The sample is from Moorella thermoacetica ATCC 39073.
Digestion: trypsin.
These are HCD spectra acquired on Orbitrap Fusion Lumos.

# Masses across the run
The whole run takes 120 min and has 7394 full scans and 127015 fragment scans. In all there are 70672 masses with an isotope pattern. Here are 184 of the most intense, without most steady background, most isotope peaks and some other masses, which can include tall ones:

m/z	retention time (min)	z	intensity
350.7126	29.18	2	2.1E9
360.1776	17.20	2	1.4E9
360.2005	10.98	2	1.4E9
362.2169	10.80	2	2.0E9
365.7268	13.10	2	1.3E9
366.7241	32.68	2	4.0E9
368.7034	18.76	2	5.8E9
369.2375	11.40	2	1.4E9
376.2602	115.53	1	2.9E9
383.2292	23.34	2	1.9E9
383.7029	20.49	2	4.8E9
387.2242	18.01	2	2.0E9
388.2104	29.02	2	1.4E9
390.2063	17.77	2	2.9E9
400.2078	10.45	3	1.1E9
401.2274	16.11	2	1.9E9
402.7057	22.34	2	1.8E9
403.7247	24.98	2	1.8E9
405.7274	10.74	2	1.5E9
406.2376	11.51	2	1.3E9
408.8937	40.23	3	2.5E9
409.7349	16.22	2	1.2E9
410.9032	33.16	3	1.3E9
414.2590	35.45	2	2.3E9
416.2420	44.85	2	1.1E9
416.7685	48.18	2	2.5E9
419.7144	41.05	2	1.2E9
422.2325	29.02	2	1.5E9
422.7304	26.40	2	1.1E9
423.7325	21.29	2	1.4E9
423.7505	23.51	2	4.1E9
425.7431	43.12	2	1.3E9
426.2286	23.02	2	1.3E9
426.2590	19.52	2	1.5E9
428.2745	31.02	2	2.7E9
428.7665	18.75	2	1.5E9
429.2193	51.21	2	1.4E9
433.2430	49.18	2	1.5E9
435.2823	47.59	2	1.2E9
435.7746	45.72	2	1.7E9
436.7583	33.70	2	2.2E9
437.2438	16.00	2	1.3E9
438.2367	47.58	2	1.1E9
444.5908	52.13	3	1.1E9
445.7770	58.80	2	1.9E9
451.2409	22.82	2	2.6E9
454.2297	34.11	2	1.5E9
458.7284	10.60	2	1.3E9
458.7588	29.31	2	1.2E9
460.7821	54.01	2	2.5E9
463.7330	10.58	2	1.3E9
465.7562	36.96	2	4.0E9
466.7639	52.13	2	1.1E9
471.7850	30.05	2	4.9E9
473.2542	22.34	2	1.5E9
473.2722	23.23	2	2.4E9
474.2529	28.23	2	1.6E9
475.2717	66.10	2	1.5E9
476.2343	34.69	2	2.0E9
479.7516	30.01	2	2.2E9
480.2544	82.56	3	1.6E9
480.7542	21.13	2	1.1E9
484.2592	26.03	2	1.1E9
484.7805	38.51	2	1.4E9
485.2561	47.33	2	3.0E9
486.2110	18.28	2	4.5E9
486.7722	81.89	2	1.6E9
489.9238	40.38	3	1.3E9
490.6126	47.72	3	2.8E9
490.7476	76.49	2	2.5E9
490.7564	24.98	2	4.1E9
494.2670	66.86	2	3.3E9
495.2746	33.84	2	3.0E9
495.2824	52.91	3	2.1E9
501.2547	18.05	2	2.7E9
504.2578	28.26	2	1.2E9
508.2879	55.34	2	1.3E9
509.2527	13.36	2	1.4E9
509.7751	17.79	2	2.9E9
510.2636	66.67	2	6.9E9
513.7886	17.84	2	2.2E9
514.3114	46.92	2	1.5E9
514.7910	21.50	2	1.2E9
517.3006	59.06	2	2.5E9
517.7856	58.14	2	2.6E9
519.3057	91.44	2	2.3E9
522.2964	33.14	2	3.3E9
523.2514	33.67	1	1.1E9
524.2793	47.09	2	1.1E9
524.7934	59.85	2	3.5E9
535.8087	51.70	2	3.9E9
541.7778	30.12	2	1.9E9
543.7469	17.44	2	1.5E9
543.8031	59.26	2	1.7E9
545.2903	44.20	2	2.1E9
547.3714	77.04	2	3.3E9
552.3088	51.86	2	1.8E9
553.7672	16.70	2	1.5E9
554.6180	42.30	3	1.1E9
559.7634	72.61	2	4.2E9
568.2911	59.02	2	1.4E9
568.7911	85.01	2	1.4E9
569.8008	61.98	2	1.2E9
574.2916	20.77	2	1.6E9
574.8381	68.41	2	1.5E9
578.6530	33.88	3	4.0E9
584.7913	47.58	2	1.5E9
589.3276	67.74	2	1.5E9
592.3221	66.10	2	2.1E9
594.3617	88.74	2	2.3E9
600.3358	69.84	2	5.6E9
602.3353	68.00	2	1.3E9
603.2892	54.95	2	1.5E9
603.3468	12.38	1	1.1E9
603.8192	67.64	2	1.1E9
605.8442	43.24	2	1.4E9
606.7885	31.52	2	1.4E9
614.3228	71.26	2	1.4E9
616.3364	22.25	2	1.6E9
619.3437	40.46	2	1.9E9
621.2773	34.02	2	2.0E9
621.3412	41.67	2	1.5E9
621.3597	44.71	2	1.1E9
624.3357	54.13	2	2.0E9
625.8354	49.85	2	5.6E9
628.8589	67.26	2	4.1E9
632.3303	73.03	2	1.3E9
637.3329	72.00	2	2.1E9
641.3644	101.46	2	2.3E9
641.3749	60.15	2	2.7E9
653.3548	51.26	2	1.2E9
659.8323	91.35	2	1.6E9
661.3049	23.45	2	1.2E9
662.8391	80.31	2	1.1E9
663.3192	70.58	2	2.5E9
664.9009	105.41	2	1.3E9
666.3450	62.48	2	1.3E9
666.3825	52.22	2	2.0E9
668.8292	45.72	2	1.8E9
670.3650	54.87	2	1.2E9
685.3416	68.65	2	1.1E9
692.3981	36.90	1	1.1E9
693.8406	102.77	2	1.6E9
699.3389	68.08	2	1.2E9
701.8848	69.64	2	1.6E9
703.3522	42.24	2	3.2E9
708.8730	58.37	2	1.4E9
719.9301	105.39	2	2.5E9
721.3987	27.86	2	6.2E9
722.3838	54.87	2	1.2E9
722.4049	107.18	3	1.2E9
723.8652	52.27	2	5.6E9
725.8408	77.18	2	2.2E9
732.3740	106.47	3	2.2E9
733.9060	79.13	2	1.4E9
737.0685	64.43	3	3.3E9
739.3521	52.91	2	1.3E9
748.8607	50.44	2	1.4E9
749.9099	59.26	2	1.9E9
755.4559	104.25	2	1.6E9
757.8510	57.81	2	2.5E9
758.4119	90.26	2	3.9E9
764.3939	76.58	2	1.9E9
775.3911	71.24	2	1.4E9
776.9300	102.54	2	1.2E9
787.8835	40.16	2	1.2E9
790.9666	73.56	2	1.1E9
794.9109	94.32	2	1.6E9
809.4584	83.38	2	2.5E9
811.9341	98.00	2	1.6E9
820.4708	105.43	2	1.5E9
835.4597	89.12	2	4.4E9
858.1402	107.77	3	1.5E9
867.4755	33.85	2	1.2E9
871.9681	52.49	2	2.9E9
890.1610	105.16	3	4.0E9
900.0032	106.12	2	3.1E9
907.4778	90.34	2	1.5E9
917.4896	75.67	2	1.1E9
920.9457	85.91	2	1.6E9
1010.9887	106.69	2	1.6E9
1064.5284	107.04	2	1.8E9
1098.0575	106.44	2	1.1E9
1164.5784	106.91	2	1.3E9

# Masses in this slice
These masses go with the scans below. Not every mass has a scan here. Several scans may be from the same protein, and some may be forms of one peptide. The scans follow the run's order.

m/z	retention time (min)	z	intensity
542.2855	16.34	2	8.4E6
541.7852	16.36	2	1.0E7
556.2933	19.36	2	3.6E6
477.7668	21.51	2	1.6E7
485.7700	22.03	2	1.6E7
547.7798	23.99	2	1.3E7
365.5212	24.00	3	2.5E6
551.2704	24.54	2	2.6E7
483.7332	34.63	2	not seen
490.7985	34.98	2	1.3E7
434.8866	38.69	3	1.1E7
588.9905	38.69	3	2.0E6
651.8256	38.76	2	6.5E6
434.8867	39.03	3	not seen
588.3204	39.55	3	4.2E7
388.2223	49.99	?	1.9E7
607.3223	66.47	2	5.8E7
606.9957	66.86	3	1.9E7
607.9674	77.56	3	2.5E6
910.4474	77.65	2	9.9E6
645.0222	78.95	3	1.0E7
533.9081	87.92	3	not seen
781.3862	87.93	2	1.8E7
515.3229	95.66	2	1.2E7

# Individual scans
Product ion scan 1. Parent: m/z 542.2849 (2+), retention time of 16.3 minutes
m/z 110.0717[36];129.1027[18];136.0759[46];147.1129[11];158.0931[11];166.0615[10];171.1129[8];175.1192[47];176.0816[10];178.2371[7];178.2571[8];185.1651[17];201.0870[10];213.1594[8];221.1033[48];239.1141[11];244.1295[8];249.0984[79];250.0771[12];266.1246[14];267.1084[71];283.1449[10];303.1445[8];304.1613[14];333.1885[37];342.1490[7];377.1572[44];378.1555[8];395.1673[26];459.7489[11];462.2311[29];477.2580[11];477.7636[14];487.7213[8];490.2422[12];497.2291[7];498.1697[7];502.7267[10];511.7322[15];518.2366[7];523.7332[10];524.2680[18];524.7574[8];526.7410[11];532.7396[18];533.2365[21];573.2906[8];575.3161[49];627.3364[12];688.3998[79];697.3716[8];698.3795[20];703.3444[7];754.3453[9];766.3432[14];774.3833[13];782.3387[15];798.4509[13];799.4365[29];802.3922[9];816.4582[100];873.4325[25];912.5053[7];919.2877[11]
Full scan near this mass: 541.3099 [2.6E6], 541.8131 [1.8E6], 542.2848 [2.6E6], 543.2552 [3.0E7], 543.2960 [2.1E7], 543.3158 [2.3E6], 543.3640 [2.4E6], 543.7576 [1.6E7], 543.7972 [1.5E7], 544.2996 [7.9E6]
Fragment ions: {"816.4582": "y7", "249.0984": "b2-H2O", "688.3998": "y6", "267.1084": "b2", "575.3161": "y5", "175.1192": "y1", "377.1572": "b3-H2O", "333.1885": "y3", "110.0717": "immonium H", "462.2311": "y4", "799.4365": "y7-NH3", "395.1673": "b3", "477.7636": "y8++ M+1", "266.1246": "int HQ", "798.4509": "y7-H2O", "490.2422": "b4-H2O", "158.0931": "y1-NH3", "477.2580": "y8++", "239.1141": "a2"}
Candidates, best first:
1. EHQLLEGTR with an M+1 precursor 0.99

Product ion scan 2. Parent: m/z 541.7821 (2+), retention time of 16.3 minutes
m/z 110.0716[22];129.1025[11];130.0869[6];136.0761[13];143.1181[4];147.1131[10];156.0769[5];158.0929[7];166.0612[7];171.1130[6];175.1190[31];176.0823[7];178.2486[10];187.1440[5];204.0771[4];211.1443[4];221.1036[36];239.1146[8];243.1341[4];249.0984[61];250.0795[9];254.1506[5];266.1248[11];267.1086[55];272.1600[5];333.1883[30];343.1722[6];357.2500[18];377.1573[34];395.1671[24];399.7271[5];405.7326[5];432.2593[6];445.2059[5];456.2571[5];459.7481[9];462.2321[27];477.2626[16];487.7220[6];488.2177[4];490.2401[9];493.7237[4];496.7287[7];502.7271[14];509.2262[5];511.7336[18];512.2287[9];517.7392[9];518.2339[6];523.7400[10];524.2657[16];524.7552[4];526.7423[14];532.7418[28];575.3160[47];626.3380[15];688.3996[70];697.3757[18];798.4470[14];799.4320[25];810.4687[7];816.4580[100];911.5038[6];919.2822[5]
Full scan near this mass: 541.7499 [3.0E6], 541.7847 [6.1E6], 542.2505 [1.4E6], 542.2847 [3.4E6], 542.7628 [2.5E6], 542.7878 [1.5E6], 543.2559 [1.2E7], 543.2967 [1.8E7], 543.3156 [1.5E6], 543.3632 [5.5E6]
Fragment ions: {"816.4580": "y7", "688.3996": "y6", "249.0984": "b2-H2O", "267.1086": "b2", "575.3160": "y5", "377.1573": "b3-H2O", "175.1190": "y1", "333.1883": "y3", "462.2321": "y4", "799.4320": "y7-NH3", "395.1671": "b3", "110.0716": "immonium H", "477.2626": "y8++", "798.4470": "y7-H2O", "266.1248": "int HQ", "490.2401": "b4-H2O", "239.1146": "a2", "158.0929": "y1-NH3", "445.2059": "y4-NH3", "399.7271": "y7-H2O++", "243.1341": "int LE"}
Candidates, best first:
1. EHQLLEGTR 0.99

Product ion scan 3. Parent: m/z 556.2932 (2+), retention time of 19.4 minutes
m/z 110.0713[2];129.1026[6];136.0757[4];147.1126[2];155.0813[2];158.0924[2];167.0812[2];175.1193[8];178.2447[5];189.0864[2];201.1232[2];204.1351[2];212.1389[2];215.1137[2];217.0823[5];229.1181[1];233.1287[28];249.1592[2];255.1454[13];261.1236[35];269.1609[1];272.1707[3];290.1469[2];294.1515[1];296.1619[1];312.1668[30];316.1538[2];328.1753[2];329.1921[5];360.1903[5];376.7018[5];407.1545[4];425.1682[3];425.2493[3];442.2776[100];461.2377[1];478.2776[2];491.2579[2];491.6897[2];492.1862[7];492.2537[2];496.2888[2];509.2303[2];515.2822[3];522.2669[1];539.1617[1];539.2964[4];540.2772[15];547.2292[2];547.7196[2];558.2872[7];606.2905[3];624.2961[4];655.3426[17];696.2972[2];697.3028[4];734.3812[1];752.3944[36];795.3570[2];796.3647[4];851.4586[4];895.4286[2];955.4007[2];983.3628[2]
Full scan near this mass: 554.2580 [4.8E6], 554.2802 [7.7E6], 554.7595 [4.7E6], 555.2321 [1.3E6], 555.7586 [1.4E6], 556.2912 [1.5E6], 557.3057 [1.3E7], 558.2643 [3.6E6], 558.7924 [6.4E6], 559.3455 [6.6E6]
Fragment ions: {"752.3944": "y7", "261.1236": "b2", "233.1287": "a2", "655.3426": "y6", "540.2772": "y5-H2O", "558.2872": "y5", "129.1026": "y1-H2O", "376.7018": "y7++", "360.1903": "b3", "851.4586": "y8", "136.0757": "immonium Y", "606.2905": "int PPPAQD", "147.1126": "y1", "328.1753": "y6++", "491.2579": "int PPPAQ", "734.3812": "y7-H2O", "461.2377": "y4"}
Candidates, best first:
1. PYVPPPAQDK 0.99

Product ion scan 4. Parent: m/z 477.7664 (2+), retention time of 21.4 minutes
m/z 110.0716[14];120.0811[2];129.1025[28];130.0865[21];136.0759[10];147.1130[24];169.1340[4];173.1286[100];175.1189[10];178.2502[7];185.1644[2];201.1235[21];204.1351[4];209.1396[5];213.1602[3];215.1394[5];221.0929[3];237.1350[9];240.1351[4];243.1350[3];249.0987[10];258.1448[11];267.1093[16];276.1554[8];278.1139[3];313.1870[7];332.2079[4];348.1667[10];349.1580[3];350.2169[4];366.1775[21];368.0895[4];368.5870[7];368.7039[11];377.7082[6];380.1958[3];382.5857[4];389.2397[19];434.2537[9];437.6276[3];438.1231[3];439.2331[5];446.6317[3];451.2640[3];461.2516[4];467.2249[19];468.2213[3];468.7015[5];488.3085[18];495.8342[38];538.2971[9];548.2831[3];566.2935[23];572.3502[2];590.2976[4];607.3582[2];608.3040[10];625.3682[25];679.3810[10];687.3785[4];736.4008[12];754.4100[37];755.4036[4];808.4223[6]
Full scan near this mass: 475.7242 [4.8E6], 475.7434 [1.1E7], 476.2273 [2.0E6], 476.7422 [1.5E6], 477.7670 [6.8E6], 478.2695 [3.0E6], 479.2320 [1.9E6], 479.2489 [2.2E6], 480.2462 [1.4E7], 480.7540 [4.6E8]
Fragment ions: {"173.1286": "a2", "754.4100": "y6", "129.1025": "y1-H2O", "625.3682": "y5", "147.1130": "y1", "566.2935": "b5", "130.0865": "y1-NH3", "201.1235": "b2", "366.1775": "int EHV", "389.2397": "y3", "467.2249": "b4", "488.3085": "y4", "267.1093": "int EH", "110.0716": "immonium H", "736.4008": "y6-H2O", "368.7039": "y6-H2O++", "258.1448": "y2-H2O", "679.3810": "b6", "348.1667": "int EHV-H2O", "249.0987": "int EH-H2O", "434.2537": "y7++", "538.2971": "a5", "237.1350": "int HV", "276.1554": "y2", "313.1870": "y5++", "377.7082": "y6++", "808.4223": "b7", "209.1396": "int HV-CO", "439.2331": "a4", "215.1394": "int LE-CO", "350.2169": "int HVL", "380.1958": "int LEH", "243.1350": "int LE", "548.2831": "b5-H2O", "213.1602": "int VL", "607.3582": "y5-H2O", "185.1644": "int VL-CO"}
Candidates, best first:
1. SLEHVLEK 0.99

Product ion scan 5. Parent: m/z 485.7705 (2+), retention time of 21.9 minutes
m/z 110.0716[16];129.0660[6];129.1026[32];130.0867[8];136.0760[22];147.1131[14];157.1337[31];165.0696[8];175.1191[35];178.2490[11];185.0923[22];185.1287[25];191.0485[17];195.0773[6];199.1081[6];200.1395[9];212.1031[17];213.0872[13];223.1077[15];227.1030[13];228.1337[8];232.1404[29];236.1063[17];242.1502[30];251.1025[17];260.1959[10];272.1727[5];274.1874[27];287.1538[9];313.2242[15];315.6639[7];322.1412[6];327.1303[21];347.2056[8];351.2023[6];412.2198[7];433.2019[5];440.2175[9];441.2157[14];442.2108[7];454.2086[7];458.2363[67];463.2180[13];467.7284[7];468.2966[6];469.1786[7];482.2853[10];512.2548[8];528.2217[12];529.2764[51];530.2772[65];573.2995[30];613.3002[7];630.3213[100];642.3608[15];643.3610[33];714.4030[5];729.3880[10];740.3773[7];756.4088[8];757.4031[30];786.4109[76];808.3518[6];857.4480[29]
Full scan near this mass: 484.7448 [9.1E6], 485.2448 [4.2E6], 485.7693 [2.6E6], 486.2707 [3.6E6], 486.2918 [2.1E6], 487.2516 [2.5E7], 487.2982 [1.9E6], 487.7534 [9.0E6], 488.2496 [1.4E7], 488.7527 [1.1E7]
Fragment ions: {"630.3213": "y6", "786.4109": "y8", "458.2363": "y4-H2O", "175.1191": "y1", "157.1337": "a2", "573.2995": "y5", "242.1502": "b3", "857.4480": "y9", "185.1287": "b2", "729.3880": "y7", "287.1538": "y5++", "347.2056": "y3", "228.1337": "int AGV", "613.3002": "y6-NH3", "315.6639": "y6++"}
Candidates, best first:
1. LAGVGPETAR 0.99
Probably mixed in: DPNLAPEGR (2+, m/z 484.74): b2 213.0872, y2 232.1404, b3 327.1303, b4 440.2175, y5 529.2764, y6 642.3608

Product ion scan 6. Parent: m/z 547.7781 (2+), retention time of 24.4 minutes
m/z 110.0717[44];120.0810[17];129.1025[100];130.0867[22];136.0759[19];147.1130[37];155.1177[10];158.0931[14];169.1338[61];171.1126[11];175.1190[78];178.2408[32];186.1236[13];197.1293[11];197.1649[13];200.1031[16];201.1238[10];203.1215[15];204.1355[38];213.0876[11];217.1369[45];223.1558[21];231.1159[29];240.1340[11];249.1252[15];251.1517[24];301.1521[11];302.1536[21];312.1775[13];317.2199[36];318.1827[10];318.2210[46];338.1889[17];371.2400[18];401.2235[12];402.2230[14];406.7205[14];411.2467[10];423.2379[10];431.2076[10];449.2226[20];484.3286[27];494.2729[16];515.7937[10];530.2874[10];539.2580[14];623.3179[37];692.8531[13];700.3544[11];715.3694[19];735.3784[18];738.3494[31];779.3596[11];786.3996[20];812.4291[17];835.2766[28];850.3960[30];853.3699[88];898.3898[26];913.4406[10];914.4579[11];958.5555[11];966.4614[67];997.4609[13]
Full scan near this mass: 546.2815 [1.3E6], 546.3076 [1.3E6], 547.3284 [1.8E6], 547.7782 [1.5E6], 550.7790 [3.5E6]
Fragment ions: {"853.3699": "y7", "175.1190": "y1", "966.4614": "y8", "623.3179": "y5", "738.3494": "y6", "120.0810": "immonium F", "494.2729": "y4", "158.0931": "y1-NH3", "539.2580": "parent-NH3++", "301.1521": "b5++", "423.2379": "y3"}
Candidates, best first:
1. KLDDEAFTR 0.99

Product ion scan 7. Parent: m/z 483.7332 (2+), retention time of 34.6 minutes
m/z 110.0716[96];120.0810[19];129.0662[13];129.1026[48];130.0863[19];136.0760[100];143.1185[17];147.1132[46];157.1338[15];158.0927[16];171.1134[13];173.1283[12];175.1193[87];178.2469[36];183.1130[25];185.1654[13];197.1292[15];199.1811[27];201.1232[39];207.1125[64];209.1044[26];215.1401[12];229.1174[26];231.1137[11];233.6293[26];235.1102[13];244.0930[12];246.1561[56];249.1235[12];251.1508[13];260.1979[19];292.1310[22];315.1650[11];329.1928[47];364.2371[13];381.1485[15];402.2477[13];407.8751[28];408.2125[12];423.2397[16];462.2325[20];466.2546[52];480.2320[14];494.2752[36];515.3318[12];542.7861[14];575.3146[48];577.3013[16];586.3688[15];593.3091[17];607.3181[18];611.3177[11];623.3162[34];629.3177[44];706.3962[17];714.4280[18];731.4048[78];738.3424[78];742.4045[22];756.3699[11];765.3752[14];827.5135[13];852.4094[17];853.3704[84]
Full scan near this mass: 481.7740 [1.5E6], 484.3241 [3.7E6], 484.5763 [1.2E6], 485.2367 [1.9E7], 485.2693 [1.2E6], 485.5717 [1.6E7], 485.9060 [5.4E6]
Relative to scan 6, this peptide measures about 128.09 Da lighter. Recurring here: scan 6's y1, y3, y4, y5, y6 and y7.
Fragment ions: {"175.1193": "y1", "853.3704": "y7", "738.3424": "y6", "201.1232": "a2", "494.2752": "y4", "623.3162": "y5", "229.1174": "b2", "120.0810": "immonium F", "423.2397": "y3", "158.0927": "y1-NH3"}
Candidates, best first:
1. LDDEAFTR 0.90
Probably mixed in: QQEPHLQALVQR (3+, m/z 482.93): y3 402.2477, y4 515.3318, y5 586.3688, y6 714.4280, y7 827.5135

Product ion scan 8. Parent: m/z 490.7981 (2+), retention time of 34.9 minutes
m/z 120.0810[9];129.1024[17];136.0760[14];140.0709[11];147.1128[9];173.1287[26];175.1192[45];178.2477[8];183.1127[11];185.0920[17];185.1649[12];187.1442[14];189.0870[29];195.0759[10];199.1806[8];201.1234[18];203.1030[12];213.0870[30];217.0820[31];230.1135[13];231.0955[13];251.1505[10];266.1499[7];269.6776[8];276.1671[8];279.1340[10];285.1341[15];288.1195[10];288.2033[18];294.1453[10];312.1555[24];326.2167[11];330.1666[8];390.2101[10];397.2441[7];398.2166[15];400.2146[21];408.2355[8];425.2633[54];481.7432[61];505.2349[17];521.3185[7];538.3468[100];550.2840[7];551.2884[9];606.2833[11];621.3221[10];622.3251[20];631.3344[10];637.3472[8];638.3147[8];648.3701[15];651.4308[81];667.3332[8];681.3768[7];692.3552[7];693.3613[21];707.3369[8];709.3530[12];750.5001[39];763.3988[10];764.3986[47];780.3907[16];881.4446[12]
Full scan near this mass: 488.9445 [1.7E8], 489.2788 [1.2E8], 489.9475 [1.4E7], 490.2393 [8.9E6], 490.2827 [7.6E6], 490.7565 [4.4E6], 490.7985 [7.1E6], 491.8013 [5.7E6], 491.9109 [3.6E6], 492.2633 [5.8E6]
Fragment ions: {"538.3468": "y4", "651.4308": "y5", "425.2633": "y3", "175.1192": "y1", "750.5001": "y6", "213.0870": "b2-H2O", "312.1555": "b3-H2O", "288.2033": "y2", "231.0955": "b2", "203.1030": "a2", "326.2167": "y5++", "330.1666": "b3", "269.6776": "y4++", "408.2355": "y3-NH3", "521.3185": "y4-NH3"}
Candidates, best first:
1. ETVILHLR 0.99
Probably mixed in: SEAAAMMIR (2+, m/z 490.24): b2 217.0820, b3 288.1195, y4 550.2840, y5 621.3221, y6 692.3552, y7 763.3988

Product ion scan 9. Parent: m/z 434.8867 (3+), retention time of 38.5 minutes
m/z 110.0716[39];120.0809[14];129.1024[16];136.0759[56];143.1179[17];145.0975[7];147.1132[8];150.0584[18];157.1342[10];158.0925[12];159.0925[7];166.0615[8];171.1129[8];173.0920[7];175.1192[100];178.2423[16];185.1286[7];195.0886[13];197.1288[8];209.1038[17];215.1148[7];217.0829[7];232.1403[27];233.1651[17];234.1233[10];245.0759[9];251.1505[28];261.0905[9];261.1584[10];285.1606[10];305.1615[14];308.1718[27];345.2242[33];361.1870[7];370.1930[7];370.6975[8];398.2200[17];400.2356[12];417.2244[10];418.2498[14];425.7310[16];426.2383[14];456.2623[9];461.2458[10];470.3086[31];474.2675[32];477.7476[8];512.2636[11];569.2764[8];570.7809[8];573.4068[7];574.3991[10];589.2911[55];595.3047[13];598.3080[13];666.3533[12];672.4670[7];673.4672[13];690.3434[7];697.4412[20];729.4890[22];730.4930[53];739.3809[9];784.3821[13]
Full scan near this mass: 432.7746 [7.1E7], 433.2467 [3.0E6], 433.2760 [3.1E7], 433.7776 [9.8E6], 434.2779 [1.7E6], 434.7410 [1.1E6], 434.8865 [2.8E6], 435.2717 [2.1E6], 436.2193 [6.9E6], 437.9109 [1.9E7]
Fragment ions: {"175.1192": "y1", "589.2911": "y5", "110.0716": "immonium H", "345.2242": "y3", "474.2675": "y4", "251.1505": "b2", "232.1403": "y2", "398.2200": "b3", "120.0809": "immonium F", "595.3047": "b5-H2O", "158.0925": "y1-NH3", "512.2636": "b4", "456.2623": "y4-H2O", "215.1148": "y2-NH3", "690.3434": "y6"}
Candidates, best first:
1. LHFNTTDELGR 0.99

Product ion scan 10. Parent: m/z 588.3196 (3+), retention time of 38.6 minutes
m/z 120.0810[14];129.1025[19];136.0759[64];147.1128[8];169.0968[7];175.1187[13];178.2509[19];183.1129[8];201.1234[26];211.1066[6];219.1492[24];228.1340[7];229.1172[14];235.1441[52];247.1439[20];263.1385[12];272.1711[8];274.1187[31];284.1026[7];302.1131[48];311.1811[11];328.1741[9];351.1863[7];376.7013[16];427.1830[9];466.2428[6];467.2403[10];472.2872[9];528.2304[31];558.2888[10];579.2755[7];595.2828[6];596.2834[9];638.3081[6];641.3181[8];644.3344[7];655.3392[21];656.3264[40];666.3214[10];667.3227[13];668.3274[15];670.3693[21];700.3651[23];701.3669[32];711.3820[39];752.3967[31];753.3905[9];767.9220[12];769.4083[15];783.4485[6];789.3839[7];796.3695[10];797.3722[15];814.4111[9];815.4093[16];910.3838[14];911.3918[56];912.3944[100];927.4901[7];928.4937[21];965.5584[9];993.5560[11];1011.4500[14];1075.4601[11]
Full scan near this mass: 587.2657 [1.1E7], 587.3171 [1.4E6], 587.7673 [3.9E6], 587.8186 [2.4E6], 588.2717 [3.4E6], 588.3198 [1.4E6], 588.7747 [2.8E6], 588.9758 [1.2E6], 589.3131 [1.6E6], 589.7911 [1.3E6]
Compared with scan 3, the neutral mass is about 651.37 Da heavier. Recurring here: scan 3's y1, y5, y6, y6++, y7 and y7++.
Fragment ions: {"136.0759": "immonium Y", "711.3820": "y13++", "752.3967": "y7", "201.1234": "a2", "670.3693": "int PGRPYV", "655.3392": "y6", "129.1025": "y1-H2O", "376.7013": "y7++", "229.1172": "b2", "767.9220": "y14++", "993.5560": "b9-H2O", "311.1811": "int PGR", "558.2888": "y5", "328.1741": "y6++", "147.1128": "y1", "638.3081": "y6-NH3", "211.1066": "b2-H2O"}
Candidates, best first:
1. EVLPGRPYVPPPAQDK 0.90
Probably mixed in: YVDEAESFGR (2+, m/z 586.77): y1 175.1187, b2 263.1385, y4 466.2428, y5 595.2828, y6 666.3214, y8 910.3838

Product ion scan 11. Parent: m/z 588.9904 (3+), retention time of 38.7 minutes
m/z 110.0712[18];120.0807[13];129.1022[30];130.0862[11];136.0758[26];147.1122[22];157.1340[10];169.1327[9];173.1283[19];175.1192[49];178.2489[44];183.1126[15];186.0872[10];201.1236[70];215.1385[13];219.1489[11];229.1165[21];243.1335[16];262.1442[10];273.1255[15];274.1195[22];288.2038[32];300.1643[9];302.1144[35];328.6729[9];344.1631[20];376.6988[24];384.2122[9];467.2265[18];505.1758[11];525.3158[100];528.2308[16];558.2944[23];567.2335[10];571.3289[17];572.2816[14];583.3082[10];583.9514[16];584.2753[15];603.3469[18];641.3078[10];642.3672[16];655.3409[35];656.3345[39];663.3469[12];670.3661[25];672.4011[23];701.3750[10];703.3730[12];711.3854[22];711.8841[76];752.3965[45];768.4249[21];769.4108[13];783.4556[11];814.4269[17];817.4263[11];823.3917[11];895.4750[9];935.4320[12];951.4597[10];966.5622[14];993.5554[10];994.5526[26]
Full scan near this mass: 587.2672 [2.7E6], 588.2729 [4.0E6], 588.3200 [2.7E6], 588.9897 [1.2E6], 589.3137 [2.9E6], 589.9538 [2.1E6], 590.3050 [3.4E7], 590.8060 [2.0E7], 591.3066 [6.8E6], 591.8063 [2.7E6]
Fragment ions: {"711.8841": "y13++ M+1", "201.1236": "a2", "752.3965": "y7", "655.3409": "y6", "129.1022": "y1-H2O", "136.0758": "immonium Y", "994.5526": "b9-NH3", "670.3661": "int PGRPYV", "376.6988": "y7++", "558.2944": "y5", "711.3854": "y13++", "147.1122": "y1", "229.1165": "b2", "603.3469": "b11++", "130.0862": "y1-NH3", "993.5554": "b9-H2O", "262.1442": "y2", "895.4750": "b8-NH3"}
Candidates, best first:
1. EVLPGRPYVPPPAQDK with an M+2 precursor 0.90

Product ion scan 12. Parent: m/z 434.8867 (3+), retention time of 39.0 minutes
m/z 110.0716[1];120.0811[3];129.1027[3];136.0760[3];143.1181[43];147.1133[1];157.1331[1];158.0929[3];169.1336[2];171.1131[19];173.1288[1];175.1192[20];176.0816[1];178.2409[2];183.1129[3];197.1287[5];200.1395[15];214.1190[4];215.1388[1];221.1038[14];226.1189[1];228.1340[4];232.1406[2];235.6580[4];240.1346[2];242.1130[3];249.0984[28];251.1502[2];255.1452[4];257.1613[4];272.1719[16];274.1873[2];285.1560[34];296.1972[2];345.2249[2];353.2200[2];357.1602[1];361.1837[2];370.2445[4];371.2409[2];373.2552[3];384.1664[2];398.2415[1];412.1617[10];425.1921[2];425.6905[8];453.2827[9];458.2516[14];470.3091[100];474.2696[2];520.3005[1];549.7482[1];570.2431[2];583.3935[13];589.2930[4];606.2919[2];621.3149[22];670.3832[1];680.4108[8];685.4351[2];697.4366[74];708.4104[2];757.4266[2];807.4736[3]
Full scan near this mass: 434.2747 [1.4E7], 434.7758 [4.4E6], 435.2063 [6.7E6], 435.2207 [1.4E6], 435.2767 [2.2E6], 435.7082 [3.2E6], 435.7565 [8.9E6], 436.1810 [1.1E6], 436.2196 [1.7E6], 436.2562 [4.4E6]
Same precursor as scan 9. The peaks in common include that scan's b2, y1, y2, y3, y4 and y5.
Fragment ions: {"175.1192": "y1", "589.2930": "y5", "120.0811": "immonium F", "158.0929": "y1-NH3", "474.2696": "y4", "232.1406": "y2", "251.1502": "b2", "345.2249": "y3", "110.0716": "immonium H"}
Candidates, best first:
1. LHFNTTDELGR 0.90

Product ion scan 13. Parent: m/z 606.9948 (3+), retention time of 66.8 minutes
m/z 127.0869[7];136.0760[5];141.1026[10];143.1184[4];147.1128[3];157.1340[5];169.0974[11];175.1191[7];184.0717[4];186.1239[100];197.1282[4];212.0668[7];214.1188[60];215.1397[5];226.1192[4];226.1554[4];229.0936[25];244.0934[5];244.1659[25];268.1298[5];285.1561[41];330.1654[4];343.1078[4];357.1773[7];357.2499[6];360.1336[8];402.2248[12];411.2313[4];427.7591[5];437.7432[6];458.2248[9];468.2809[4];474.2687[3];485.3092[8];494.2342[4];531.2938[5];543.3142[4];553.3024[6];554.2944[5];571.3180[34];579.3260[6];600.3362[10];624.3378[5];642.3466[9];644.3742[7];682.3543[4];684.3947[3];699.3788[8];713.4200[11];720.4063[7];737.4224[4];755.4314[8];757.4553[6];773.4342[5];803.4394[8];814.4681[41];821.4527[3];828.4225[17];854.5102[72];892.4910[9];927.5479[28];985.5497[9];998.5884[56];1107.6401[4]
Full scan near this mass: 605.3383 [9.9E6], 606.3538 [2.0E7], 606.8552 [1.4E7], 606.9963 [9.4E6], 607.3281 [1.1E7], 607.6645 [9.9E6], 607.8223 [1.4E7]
Fragment ions: {"571.3180": "y5", "828.4225": "y7", "402.2248": "b8-H2O++", "892.4910": "b9", "699.3788": "y6", "803.4394": "b8-H2O", "175.1191": "y1", "720.4063": "b7", "437.7432": "b9-H2O++", "554.2944": "y5-NH3", "494.2342": "b5", "682.3543": "y6-NH3", "411.2313": "b8++", "474.2687": "y4", "821.4527": "b8"}
Candidates, best first:
1. HLEGGILTAVEQPGLER 0.99
Probably mixed in: NVAITLDQLPK (2+, m/z 606.35): y1 147.1128, b2 214.1188, y2 244.1659, b3 285.1561, y3 357.2499, y4 485.3092, y5 600.3362, y6 713.4200, y7 814.4681, y8 927.5479, y9 998.5884

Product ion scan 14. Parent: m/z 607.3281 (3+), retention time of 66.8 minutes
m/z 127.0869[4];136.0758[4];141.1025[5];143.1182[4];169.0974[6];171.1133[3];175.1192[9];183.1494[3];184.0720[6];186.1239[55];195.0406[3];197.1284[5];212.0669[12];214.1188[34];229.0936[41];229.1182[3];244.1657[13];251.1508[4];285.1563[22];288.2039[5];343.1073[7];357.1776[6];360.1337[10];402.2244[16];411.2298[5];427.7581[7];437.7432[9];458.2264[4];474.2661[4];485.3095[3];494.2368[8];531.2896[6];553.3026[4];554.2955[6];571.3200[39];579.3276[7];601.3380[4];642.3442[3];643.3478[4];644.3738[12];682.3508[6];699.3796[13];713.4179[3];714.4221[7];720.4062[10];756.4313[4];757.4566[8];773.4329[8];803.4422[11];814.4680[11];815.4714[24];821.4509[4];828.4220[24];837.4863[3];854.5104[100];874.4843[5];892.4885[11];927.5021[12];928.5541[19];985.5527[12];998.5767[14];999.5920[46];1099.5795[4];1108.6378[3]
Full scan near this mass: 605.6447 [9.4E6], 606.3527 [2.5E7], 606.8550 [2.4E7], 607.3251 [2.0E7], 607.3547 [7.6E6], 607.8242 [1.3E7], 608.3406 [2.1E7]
Fragment ions: {"571.3200": "y5", "828.4220": "y7", "402.2244": "b8-H2O++", "699.3796": "y6", "803.4422": "b8-H2O", "892.4885": "b9", "720.4062": "b7", "437.7432": "b9-H2O++", "175.1192": "y1", "494.2368": "b5", "554.2955": "y5-NH3", "682.3508": "y6-NH3", "357.1776": "int VEQ", "411.2298": "b8++", "874.4843": "b9-H2O", "821.4509": "b8", "474.2661": "y4", "1099.5795": "y10", "251.1508": "b2"}
Candidates, best first:
1. HLEGGILTAVEQPGLER with an M+1 precursor 0.99

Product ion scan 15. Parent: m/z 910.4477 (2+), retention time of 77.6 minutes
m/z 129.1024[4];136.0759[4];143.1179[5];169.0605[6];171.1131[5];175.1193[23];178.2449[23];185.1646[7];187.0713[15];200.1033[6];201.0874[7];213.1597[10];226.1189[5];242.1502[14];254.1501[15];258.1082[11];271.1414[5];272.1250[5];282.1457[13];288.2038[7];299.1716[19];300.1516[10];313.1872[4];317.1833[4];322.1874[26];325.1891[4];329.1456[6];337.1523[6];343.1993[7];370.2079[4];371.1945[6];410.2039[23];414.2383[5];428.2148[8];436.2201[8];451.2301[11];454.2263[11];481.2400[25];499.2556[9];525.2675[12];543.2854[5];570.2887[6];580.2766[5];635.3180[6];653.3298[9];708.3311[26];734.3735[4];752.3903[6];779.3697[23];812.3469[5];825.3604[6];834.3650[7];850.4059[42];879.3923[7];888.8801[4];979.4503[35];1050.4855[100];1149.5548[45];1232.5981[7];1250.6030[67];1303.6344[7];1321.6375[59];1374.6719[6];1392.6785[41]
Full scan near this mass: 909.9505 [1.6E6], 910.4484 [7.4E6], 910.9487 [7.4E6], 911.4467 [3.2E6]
Fragment ions: {"1050.4855": "y10", "1250.6030": "y12", "1321.6375": "y13", "1149.5548": "y11", "850.4059": "y8", "1392.6785": "y14", "979.4503": "y9", "708.3311": "y6", "322.1874": "y2", "481.2400": "b5-H2O", "175.1193": "y1", "410.2039": "b4-H2O", "779.3697": "y7", "299.1716": "int GLQ", "187.0713": "b2", "242.1502": "int LQ", "282.1457": "b3-H2O", "451.2301": "y3", "258.1082": "int GAE", "499.2556": "b5", "653.3298": "b7-H2O", "428.2148": "b4", "1303.6344": "y13-H2O", "343.1993": "int AATV", "1232.5981": "y12-H2O", "201.0874": "int AE", "329.1456": "int EAAG", "371.1945": "int VAEA", "570.2887": "b6", "752.3903": "b8-H2O", "169.0605": "b2-H2O", "1374.6719": "y14-H2O", "200.1033": "int QA", "271.1414": "int QAA", "580.2766": "y4", "143.1179": "int GL-CO", "171.1131": "int GL", "272.1250": "int AEA", "370.2079": "int GLQA", "313.1872": "int LQA"}
Candidates, best first:
1. EGLQAATVAEAAGAEEFR 0.99

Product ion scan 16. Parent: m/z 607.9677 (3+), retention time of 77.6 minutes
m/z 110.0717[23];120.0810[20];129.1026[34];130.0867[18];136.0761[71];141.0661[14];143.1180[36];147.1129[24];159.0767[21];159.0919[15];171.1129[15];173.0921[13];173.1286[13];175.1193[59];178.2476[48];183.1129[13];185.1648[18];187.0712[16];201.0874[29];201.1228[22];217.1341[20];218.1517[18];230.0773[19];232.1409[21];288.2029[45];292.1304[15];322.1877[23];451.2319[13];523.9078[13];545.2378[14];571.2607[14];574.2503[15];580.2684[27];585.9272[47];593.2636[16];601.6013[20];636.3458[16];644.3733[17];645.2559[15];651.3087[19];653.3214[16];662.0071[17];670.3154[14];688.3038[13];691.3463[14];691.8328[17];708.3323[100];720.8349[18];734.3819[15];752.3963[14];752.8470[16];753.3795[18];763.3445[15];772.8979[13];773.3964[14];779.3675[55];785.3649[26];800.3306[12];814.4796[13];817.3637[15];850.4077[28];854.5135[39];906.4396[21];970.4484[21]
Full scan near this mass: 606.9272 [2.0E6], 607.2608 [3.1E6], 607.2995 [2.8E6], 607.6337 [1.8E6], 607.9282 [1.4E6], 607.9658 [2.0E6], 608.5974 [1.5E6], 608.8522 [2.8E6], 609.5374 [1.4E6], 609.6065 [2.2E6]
Fragment ions: {"708.3323": "y6", "175.1193": "y1", "779.3675": "y7", "850.4077": "y8", "580.2684": "y4", "322.1877": "y2", "159.0767": "a2", "120.0810": "immonium F", "651.3087": "y5", "753.3795": "b8-NH3", "187.0712": "b2", "653.3214": "b7-H2O", "752.3963": "b8-H2O", "451.2319": "y3"}
Candidates, best first:
1. EGLQAATVAEAAGAEEFR with an M+2 precursor 0.99

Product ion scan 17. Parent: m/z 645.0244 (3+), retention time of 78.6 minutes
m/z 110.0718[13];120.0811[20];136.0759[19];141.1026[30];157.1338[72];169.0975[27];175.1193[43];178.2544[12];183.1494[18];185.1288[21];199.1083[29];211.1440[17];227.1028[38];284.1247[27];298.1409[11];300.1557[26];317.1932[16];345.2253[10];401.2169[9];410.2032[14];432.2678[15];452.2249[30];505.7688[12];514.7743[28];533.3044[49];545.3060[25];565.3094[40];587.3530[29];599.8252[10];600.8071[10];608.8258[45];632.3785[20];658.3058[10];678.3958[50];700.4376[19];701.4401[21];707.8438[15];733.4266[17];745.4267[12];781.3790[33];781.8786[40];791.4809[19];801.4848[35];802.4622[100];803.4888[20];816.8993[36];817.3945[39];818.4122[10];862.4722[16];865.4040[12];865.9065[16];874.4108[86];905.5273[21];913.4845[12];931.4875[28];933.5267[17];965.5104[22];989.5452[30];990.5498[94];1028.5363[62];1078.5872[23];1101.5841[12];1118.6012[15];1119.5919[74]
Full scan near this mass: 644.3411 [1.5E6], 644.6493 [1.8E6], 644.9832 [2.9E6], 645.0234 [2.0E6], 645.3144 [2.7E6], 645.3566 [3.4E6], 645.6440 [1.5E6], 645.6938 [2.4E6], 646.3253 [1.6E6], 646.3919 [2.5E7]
Fragment ions: {"1028.5363": "y10", "678.3958": "b6", "175.1193": "y1", "565.3094": "b5", "452.2249": "b4", "514.7743": "y10++", "931.4875": "y9", "284.1247": "int PEG", "300.1557": "int IDA", "545.3060": "y5", "905.5273": "b8", "791.4809": "b7", "317.1932": "y3", "110.0718": "immonium H", "745.4267": "y7", "505.7688": "y10-H2O++", "913.4845": "y9-H2O"}
Candidates, best first:
1. HSNIILLNPEGSIIDAAR 0.99

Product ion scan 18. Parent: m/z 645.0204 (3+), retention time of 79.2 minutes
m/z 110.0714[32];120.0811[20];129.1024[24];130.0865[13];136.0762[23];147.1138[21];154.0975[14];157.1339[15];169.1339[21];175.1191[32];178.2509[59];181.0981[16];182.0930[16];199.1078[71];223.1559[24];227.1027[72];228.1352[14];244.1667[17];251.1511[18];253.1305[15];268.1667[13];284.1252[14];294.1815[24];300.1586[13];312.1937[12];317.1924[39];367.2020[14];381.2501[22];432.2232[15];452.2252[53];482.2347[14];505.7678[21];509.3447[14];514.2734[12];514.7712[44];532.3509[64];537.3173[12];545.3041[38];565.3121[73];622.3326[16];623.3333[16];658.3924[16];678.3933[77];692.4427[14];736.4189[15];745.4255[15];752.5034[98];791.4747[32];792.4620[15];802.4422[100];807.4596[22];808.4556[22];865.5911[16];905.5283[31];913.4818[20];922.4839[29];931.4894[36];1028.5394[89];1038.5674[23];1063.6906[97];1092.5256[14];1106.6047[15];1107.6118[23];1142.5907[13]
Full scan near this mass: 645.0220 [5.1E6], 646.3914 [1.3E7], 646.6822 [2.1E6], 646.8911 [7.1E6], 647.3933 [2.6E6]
The same precursor as scan 17. Recurring here: that scan's b8, y1, y3, y5, y7, y9, y10 and y10++.
Fragment ions: {"802.4422": "y8", "1028.5394": "y10", "678.3933": "b6", "565.3121": "b5", "227.1027": "int PE", "199.1078": "int PE-CO", "452.2252": "b4", "514.7712": "y10++", "317.1924": "y3", "545.3041": "y5", "931.4894": "y9", "110.0714": "immonium H", "175.1191": "y1", "791.4747": "b7", "905.5283": "b8", "505.7678": "y10-H2O++", "913.4818": "y9-H2O", "658.3924": "y6", "745.4255": "y7", "432.2232": "y4", "284.1252": "int PEG", "228.1352": "int NI", "1142.5907": "y11", "300.1586": "int IDA", "537.3173": "a5"}
Candidates, best first:
1. HSNIILLNPEGSIIDAAR 0.99

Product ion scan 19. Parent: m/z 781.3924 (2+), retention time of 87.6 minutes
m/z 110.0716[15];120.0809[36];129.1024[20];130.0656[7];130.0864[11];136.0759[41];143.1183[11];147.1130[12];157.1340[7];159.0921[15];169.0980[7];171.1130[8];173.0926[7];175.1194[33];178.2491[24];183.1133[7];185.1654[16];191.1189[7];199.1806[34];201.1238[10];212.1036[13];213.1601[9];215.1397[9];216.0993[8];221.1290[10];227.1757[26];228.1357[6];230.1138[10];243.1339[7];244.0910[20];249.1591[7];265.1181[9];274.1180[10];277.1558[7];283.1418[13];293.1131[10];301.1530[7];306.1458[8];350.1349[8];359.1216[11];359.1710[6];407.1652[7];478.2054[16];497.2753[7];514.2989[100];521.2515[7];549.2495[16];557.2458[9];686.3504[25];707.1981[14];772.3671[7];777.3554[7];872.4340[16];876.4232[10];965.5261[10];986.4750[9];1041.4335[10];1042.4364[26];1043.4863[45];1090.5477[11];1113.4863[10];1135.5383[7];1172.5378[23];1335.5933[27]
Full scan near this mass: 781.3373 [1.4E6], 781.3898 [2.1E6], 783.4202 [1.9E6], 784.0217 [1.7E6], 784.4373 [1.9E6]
Fragment ions: {"514.2989": "y4", "1043.4863": "y9", "136.0759": "immonium Y", "199.1806": "a2", "175.1194": "y1", "1335.5933": "y11", "227.1757": "b2", "686.3504": "y6", "1172.5378": "y10", "872.4340": "y7", "159.0921": "immonium W", "293.1131": "int YE", "876.4232": "b7", "215.1397": "int LE-CO", "265.1181": "int YE-CO", "986.4750": "y8", "350.1349": "int YEG", "277.1558": "int LY", "249.1591": "int LY-CO", "243.1339": "int LE", "497.2753": "y4-NH3", "772.3671": "parent-H2O++"}
Candidates, best first:
1. LLYEGNWGDPLER 0.90

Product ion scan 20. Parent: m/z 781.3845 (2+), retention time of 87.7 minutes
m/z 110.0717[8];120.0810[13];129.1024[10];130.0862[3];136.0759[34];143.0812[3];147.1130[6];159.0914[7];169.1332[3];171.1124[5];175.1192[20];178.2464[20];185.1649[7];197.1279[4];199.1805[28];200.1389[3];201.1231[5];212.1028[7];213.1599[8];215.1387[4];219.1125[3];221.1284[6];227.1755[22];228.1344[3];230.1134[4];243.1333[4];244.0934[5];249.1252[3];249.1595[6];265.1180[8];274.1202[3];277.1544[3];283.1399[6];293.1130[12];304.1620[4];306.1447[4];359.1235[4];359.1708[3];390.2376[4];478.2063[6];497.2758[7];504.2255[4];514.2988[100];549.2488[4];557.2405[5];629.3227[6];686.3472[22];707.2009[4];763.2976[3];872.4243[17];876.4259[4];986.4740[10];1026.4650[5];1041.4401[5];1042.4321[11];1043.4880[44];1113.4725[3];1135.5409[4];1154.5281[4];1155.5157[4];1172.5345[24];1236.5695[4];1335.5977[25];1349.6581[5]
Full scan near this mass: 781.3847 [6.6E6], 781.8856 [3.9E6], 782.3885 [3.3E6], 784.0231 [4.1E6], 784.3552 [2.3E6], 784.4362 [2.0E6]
The same precursor as scan 19 and at about the same time. Recurring here: scan 19's y1, y4, y6, y7, y8, y9, y10 and y11.
Fragment ions: {"514.2988": "y4", "1043.4880": "y9", "136.0759": "immonium Y", "199.1805": "a2", "1335.5977": "y11", "1172.5345": "y10", "686.3472": "y6", "227.1755": "b2", "175.1192": "y1", "872.4243": "y7", "293.1130": "int YE", "986.4740": "y8", "265.1180": "int YE-CO", "159.0914": "immonium W", "497.2758": "y4-NH3", "249.1595": "int LY-CO", "629.3227": "y5", "1026.4650": "y9-NH3", "1154.5281": "y10-H2O", "215.1387": "int LE-CO", "876.4259": "b7", "390.2376": "b3", "243.1333": "int LE", "1155.5157": "y10-NH3", "304.1620": "y2", "277.1544": "int LY"}
Candidates, best first:
1. LLYEGNWGDPLER 0.99

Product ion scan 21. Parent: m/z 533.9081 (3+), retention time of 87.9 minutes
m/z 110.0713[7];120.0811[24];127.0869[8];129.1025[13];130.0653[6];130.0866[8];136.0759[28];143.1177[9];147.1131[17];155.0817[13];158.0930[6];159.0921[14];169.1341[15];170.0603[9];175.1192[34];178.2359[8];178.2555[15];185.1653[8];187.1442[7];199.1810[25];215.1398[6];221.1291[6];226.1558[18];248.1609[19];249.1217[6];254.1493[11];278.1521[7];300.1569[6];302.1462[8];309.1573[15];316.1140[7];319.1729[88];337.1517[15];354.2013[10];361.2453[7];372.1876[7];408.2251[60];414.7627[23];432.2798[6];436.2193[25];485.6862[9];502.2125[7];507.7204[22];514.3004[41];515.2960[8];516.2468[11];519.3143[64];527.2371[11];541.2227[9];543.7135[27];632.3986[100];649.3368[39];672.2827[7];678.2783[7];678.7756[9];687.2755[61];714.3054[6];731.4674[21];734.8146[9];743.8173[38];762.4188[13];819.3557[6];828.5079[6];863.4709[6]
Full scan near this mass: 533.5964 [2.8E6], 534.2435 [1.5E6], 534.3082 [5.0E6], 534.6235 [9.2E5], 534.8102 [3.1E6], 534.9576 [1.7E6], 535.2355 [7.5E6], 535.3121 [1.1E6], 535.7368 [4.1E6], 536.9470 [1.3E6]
Fragment ions: {"687.2755": "y11++", "514.3004": "y4", "743.8173": "y12++", "175.1192": "y1", "136.0759": "immonium Y", "199.1810": "a2", "159.0921": "immonium W", "734.8146": "y12-H2O++", "541.2227": "y9++", "158.0930": "y1-NH3"}
Candidates, best first:
1. LLYEGNWGDPLER with a calcium ion in place of two protons (+37.947 Da) (unlocalised) 0.40

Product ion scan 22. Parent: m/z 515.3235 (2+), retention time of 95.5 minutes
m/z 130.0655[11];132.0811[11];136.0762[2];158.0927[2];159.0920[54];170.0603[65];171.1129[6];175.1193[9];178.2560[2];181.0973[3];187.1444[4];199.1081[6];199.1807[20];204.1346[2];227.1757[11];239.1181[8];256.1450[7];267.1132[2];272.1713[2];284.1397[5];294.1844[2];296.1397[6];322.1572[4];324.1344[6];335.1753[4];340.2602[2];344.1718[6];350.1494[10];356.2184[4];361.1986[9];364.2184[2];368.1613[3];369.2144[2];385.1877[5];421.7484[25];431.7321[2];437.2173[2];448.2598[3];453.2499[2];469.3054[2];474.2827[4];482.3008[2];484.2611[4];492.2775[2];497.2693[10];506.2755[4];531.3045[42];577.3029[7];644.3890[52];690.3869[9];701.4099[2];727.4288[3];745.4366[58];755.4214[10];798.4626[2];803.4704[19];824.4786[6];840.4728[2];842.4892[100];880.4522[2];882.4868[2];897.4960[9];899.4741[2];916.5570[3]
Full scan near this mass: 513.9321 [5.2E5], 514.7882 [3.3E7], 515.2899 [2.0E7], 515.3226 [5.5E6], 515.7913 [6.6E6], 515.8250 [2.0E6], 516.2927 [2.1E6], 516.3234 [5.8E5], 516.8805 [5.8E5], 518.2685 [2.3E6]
Fragment ions: {"199.1807": "a2", "803.4704": "y7", "227.1757": "b2", "690.3869": "y6", "577.3029": "y5", "335.1753": "y3", "916.5570": "y8", "448.2598": "y4", "204.1346": "y2", "340.2602": "b3"}
Candidates, best first:
1. LLLIEIMGK 0.90
Probably mixed in: WPTLGIWR (2+, m/z 514.79): y1 175.1193, b2 284.1397, y2 361.1986, b3 385.1877, y3 474.2827, y4 531.3045, y5 644.3890, y6 745.4366, y7 842.4892

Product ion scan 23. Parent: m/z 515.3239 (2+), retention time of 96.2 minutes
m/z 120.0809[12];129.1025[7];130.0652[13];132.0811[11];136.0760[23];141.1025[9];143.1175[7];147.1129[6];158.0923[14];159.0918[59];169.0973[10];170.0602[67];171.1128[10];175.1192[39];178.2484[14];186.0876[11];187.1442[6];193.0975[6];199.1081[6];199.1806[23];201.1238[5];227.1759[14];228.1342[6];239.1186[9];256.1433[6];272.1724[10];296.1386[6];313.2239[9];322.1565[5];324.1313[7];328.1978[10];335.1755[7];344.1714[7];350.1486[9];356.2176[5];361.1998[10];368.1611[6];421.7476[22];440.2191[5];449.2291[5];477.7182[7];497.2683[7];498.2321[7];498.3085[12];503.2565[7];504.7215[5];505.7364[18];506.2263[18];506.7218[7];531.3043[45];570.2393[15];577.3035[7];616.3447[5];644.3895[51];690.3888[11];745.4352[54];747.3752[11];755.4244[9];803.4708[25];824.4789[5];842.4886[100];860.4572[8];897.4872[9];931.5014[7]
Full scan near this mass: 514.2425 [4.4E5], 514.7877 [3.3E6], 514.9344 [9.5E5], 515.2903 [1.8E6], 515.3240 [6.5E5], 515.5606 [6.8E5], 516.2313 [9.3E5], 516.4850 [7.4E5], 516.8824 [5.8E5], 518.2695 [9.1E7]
Same precursor as scan 22. Shared peaks include that scan's b2, y3, y5, y6 and y7.
Fragment ions: {"803.4708": "y7", "199.1806": "a2", "227.1759": "b2", "690.3888": "y6", "577.3035": "y5", "129.1025": "y1-H2O", "335.1755": "y3", "147.1129": "y1"}
Candidates, best first:
1. LLLIEIMGK 0.90
Probably mixed in: WPTLGIWR (2+, m/z 514.79): y1 175.1192, y2 361.1998, y4 531.3043, y5 644.3895, y6 745.4352, y7 842.4886

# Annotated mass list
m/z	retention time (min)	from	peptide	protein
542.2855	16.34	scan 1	EHQLLEGTR with an M+1 precursor	rqcH
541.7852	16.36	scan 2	EHQLLEGTR	rqcH
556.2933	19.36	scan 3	PYVPPPAQDK	rqcH
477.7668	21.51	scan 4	SLEHVLEK	rqcH
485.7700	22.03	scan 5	LAGVGPETAR	rqcH
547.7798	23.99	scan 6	KLDDEAFTR	rqcH
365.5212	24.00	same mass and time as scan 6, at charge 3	KLDDEAFTR	rqcH
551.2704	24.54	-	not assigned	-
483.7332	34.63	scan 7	LDDEAFTR	rqcH
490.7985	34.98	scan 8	ETVILHLR	rqcH
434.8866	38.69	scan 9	LHFNTTDELGR	rqcH
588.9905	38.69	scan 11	EVLPGRPYVPPPAQDK with an M+2 precursor	rqcH
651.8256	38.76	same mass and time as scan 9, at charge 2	LHFNTTDELGR	rqcH
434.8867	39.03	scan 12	LHFNTTDELGR	rqcH
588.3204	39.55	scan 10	EVLPGRPYVPPPAQDK	rqcH
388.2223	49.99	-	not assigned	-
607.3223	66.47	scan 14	HLEGGILTAVEQPGLER with an M+1 precursor	rqcH
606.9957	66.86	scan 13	HLEGGILTAVEQPGLER	rqcH
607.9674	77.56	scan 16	EGLQAATVAEAAGAEEFR with an M+2 precursor	rqcH
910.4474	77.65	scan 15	EGLQAATVAEAAGAEEFR	rqcH
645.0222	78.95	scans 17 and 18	HSNIILLNPEGSIIDAAR	rqcH
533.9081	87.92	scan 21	LLYEGNWGDPLER, carrying a calcium ion in place of two protons (+37.947 Da) at an undetermined site (only a guess)	rqcH, if the peptide is right
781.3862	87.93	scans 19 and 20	LLYEGNWGDPLER	rqcH
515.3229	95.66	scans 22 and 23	LLLIEIMGK	rqcH

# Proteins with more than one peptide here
- Scans 1, 2, 3, 4, 5, 6, 7, 8, 9, 10, 11, 12, 13, 14, 15, 16, 17, 18, 19, 20, 22 and 23: 14 peptides of Rqc2 homolog RqcH (rqcH, Q2RK36). These scans cover residues 32-39, 81-97, 101-111, 116-142, 153-168, 173-194, 200-209, 297-305, 307-314 and 323-340 of its 584 residues. Scan 21 may belong here too.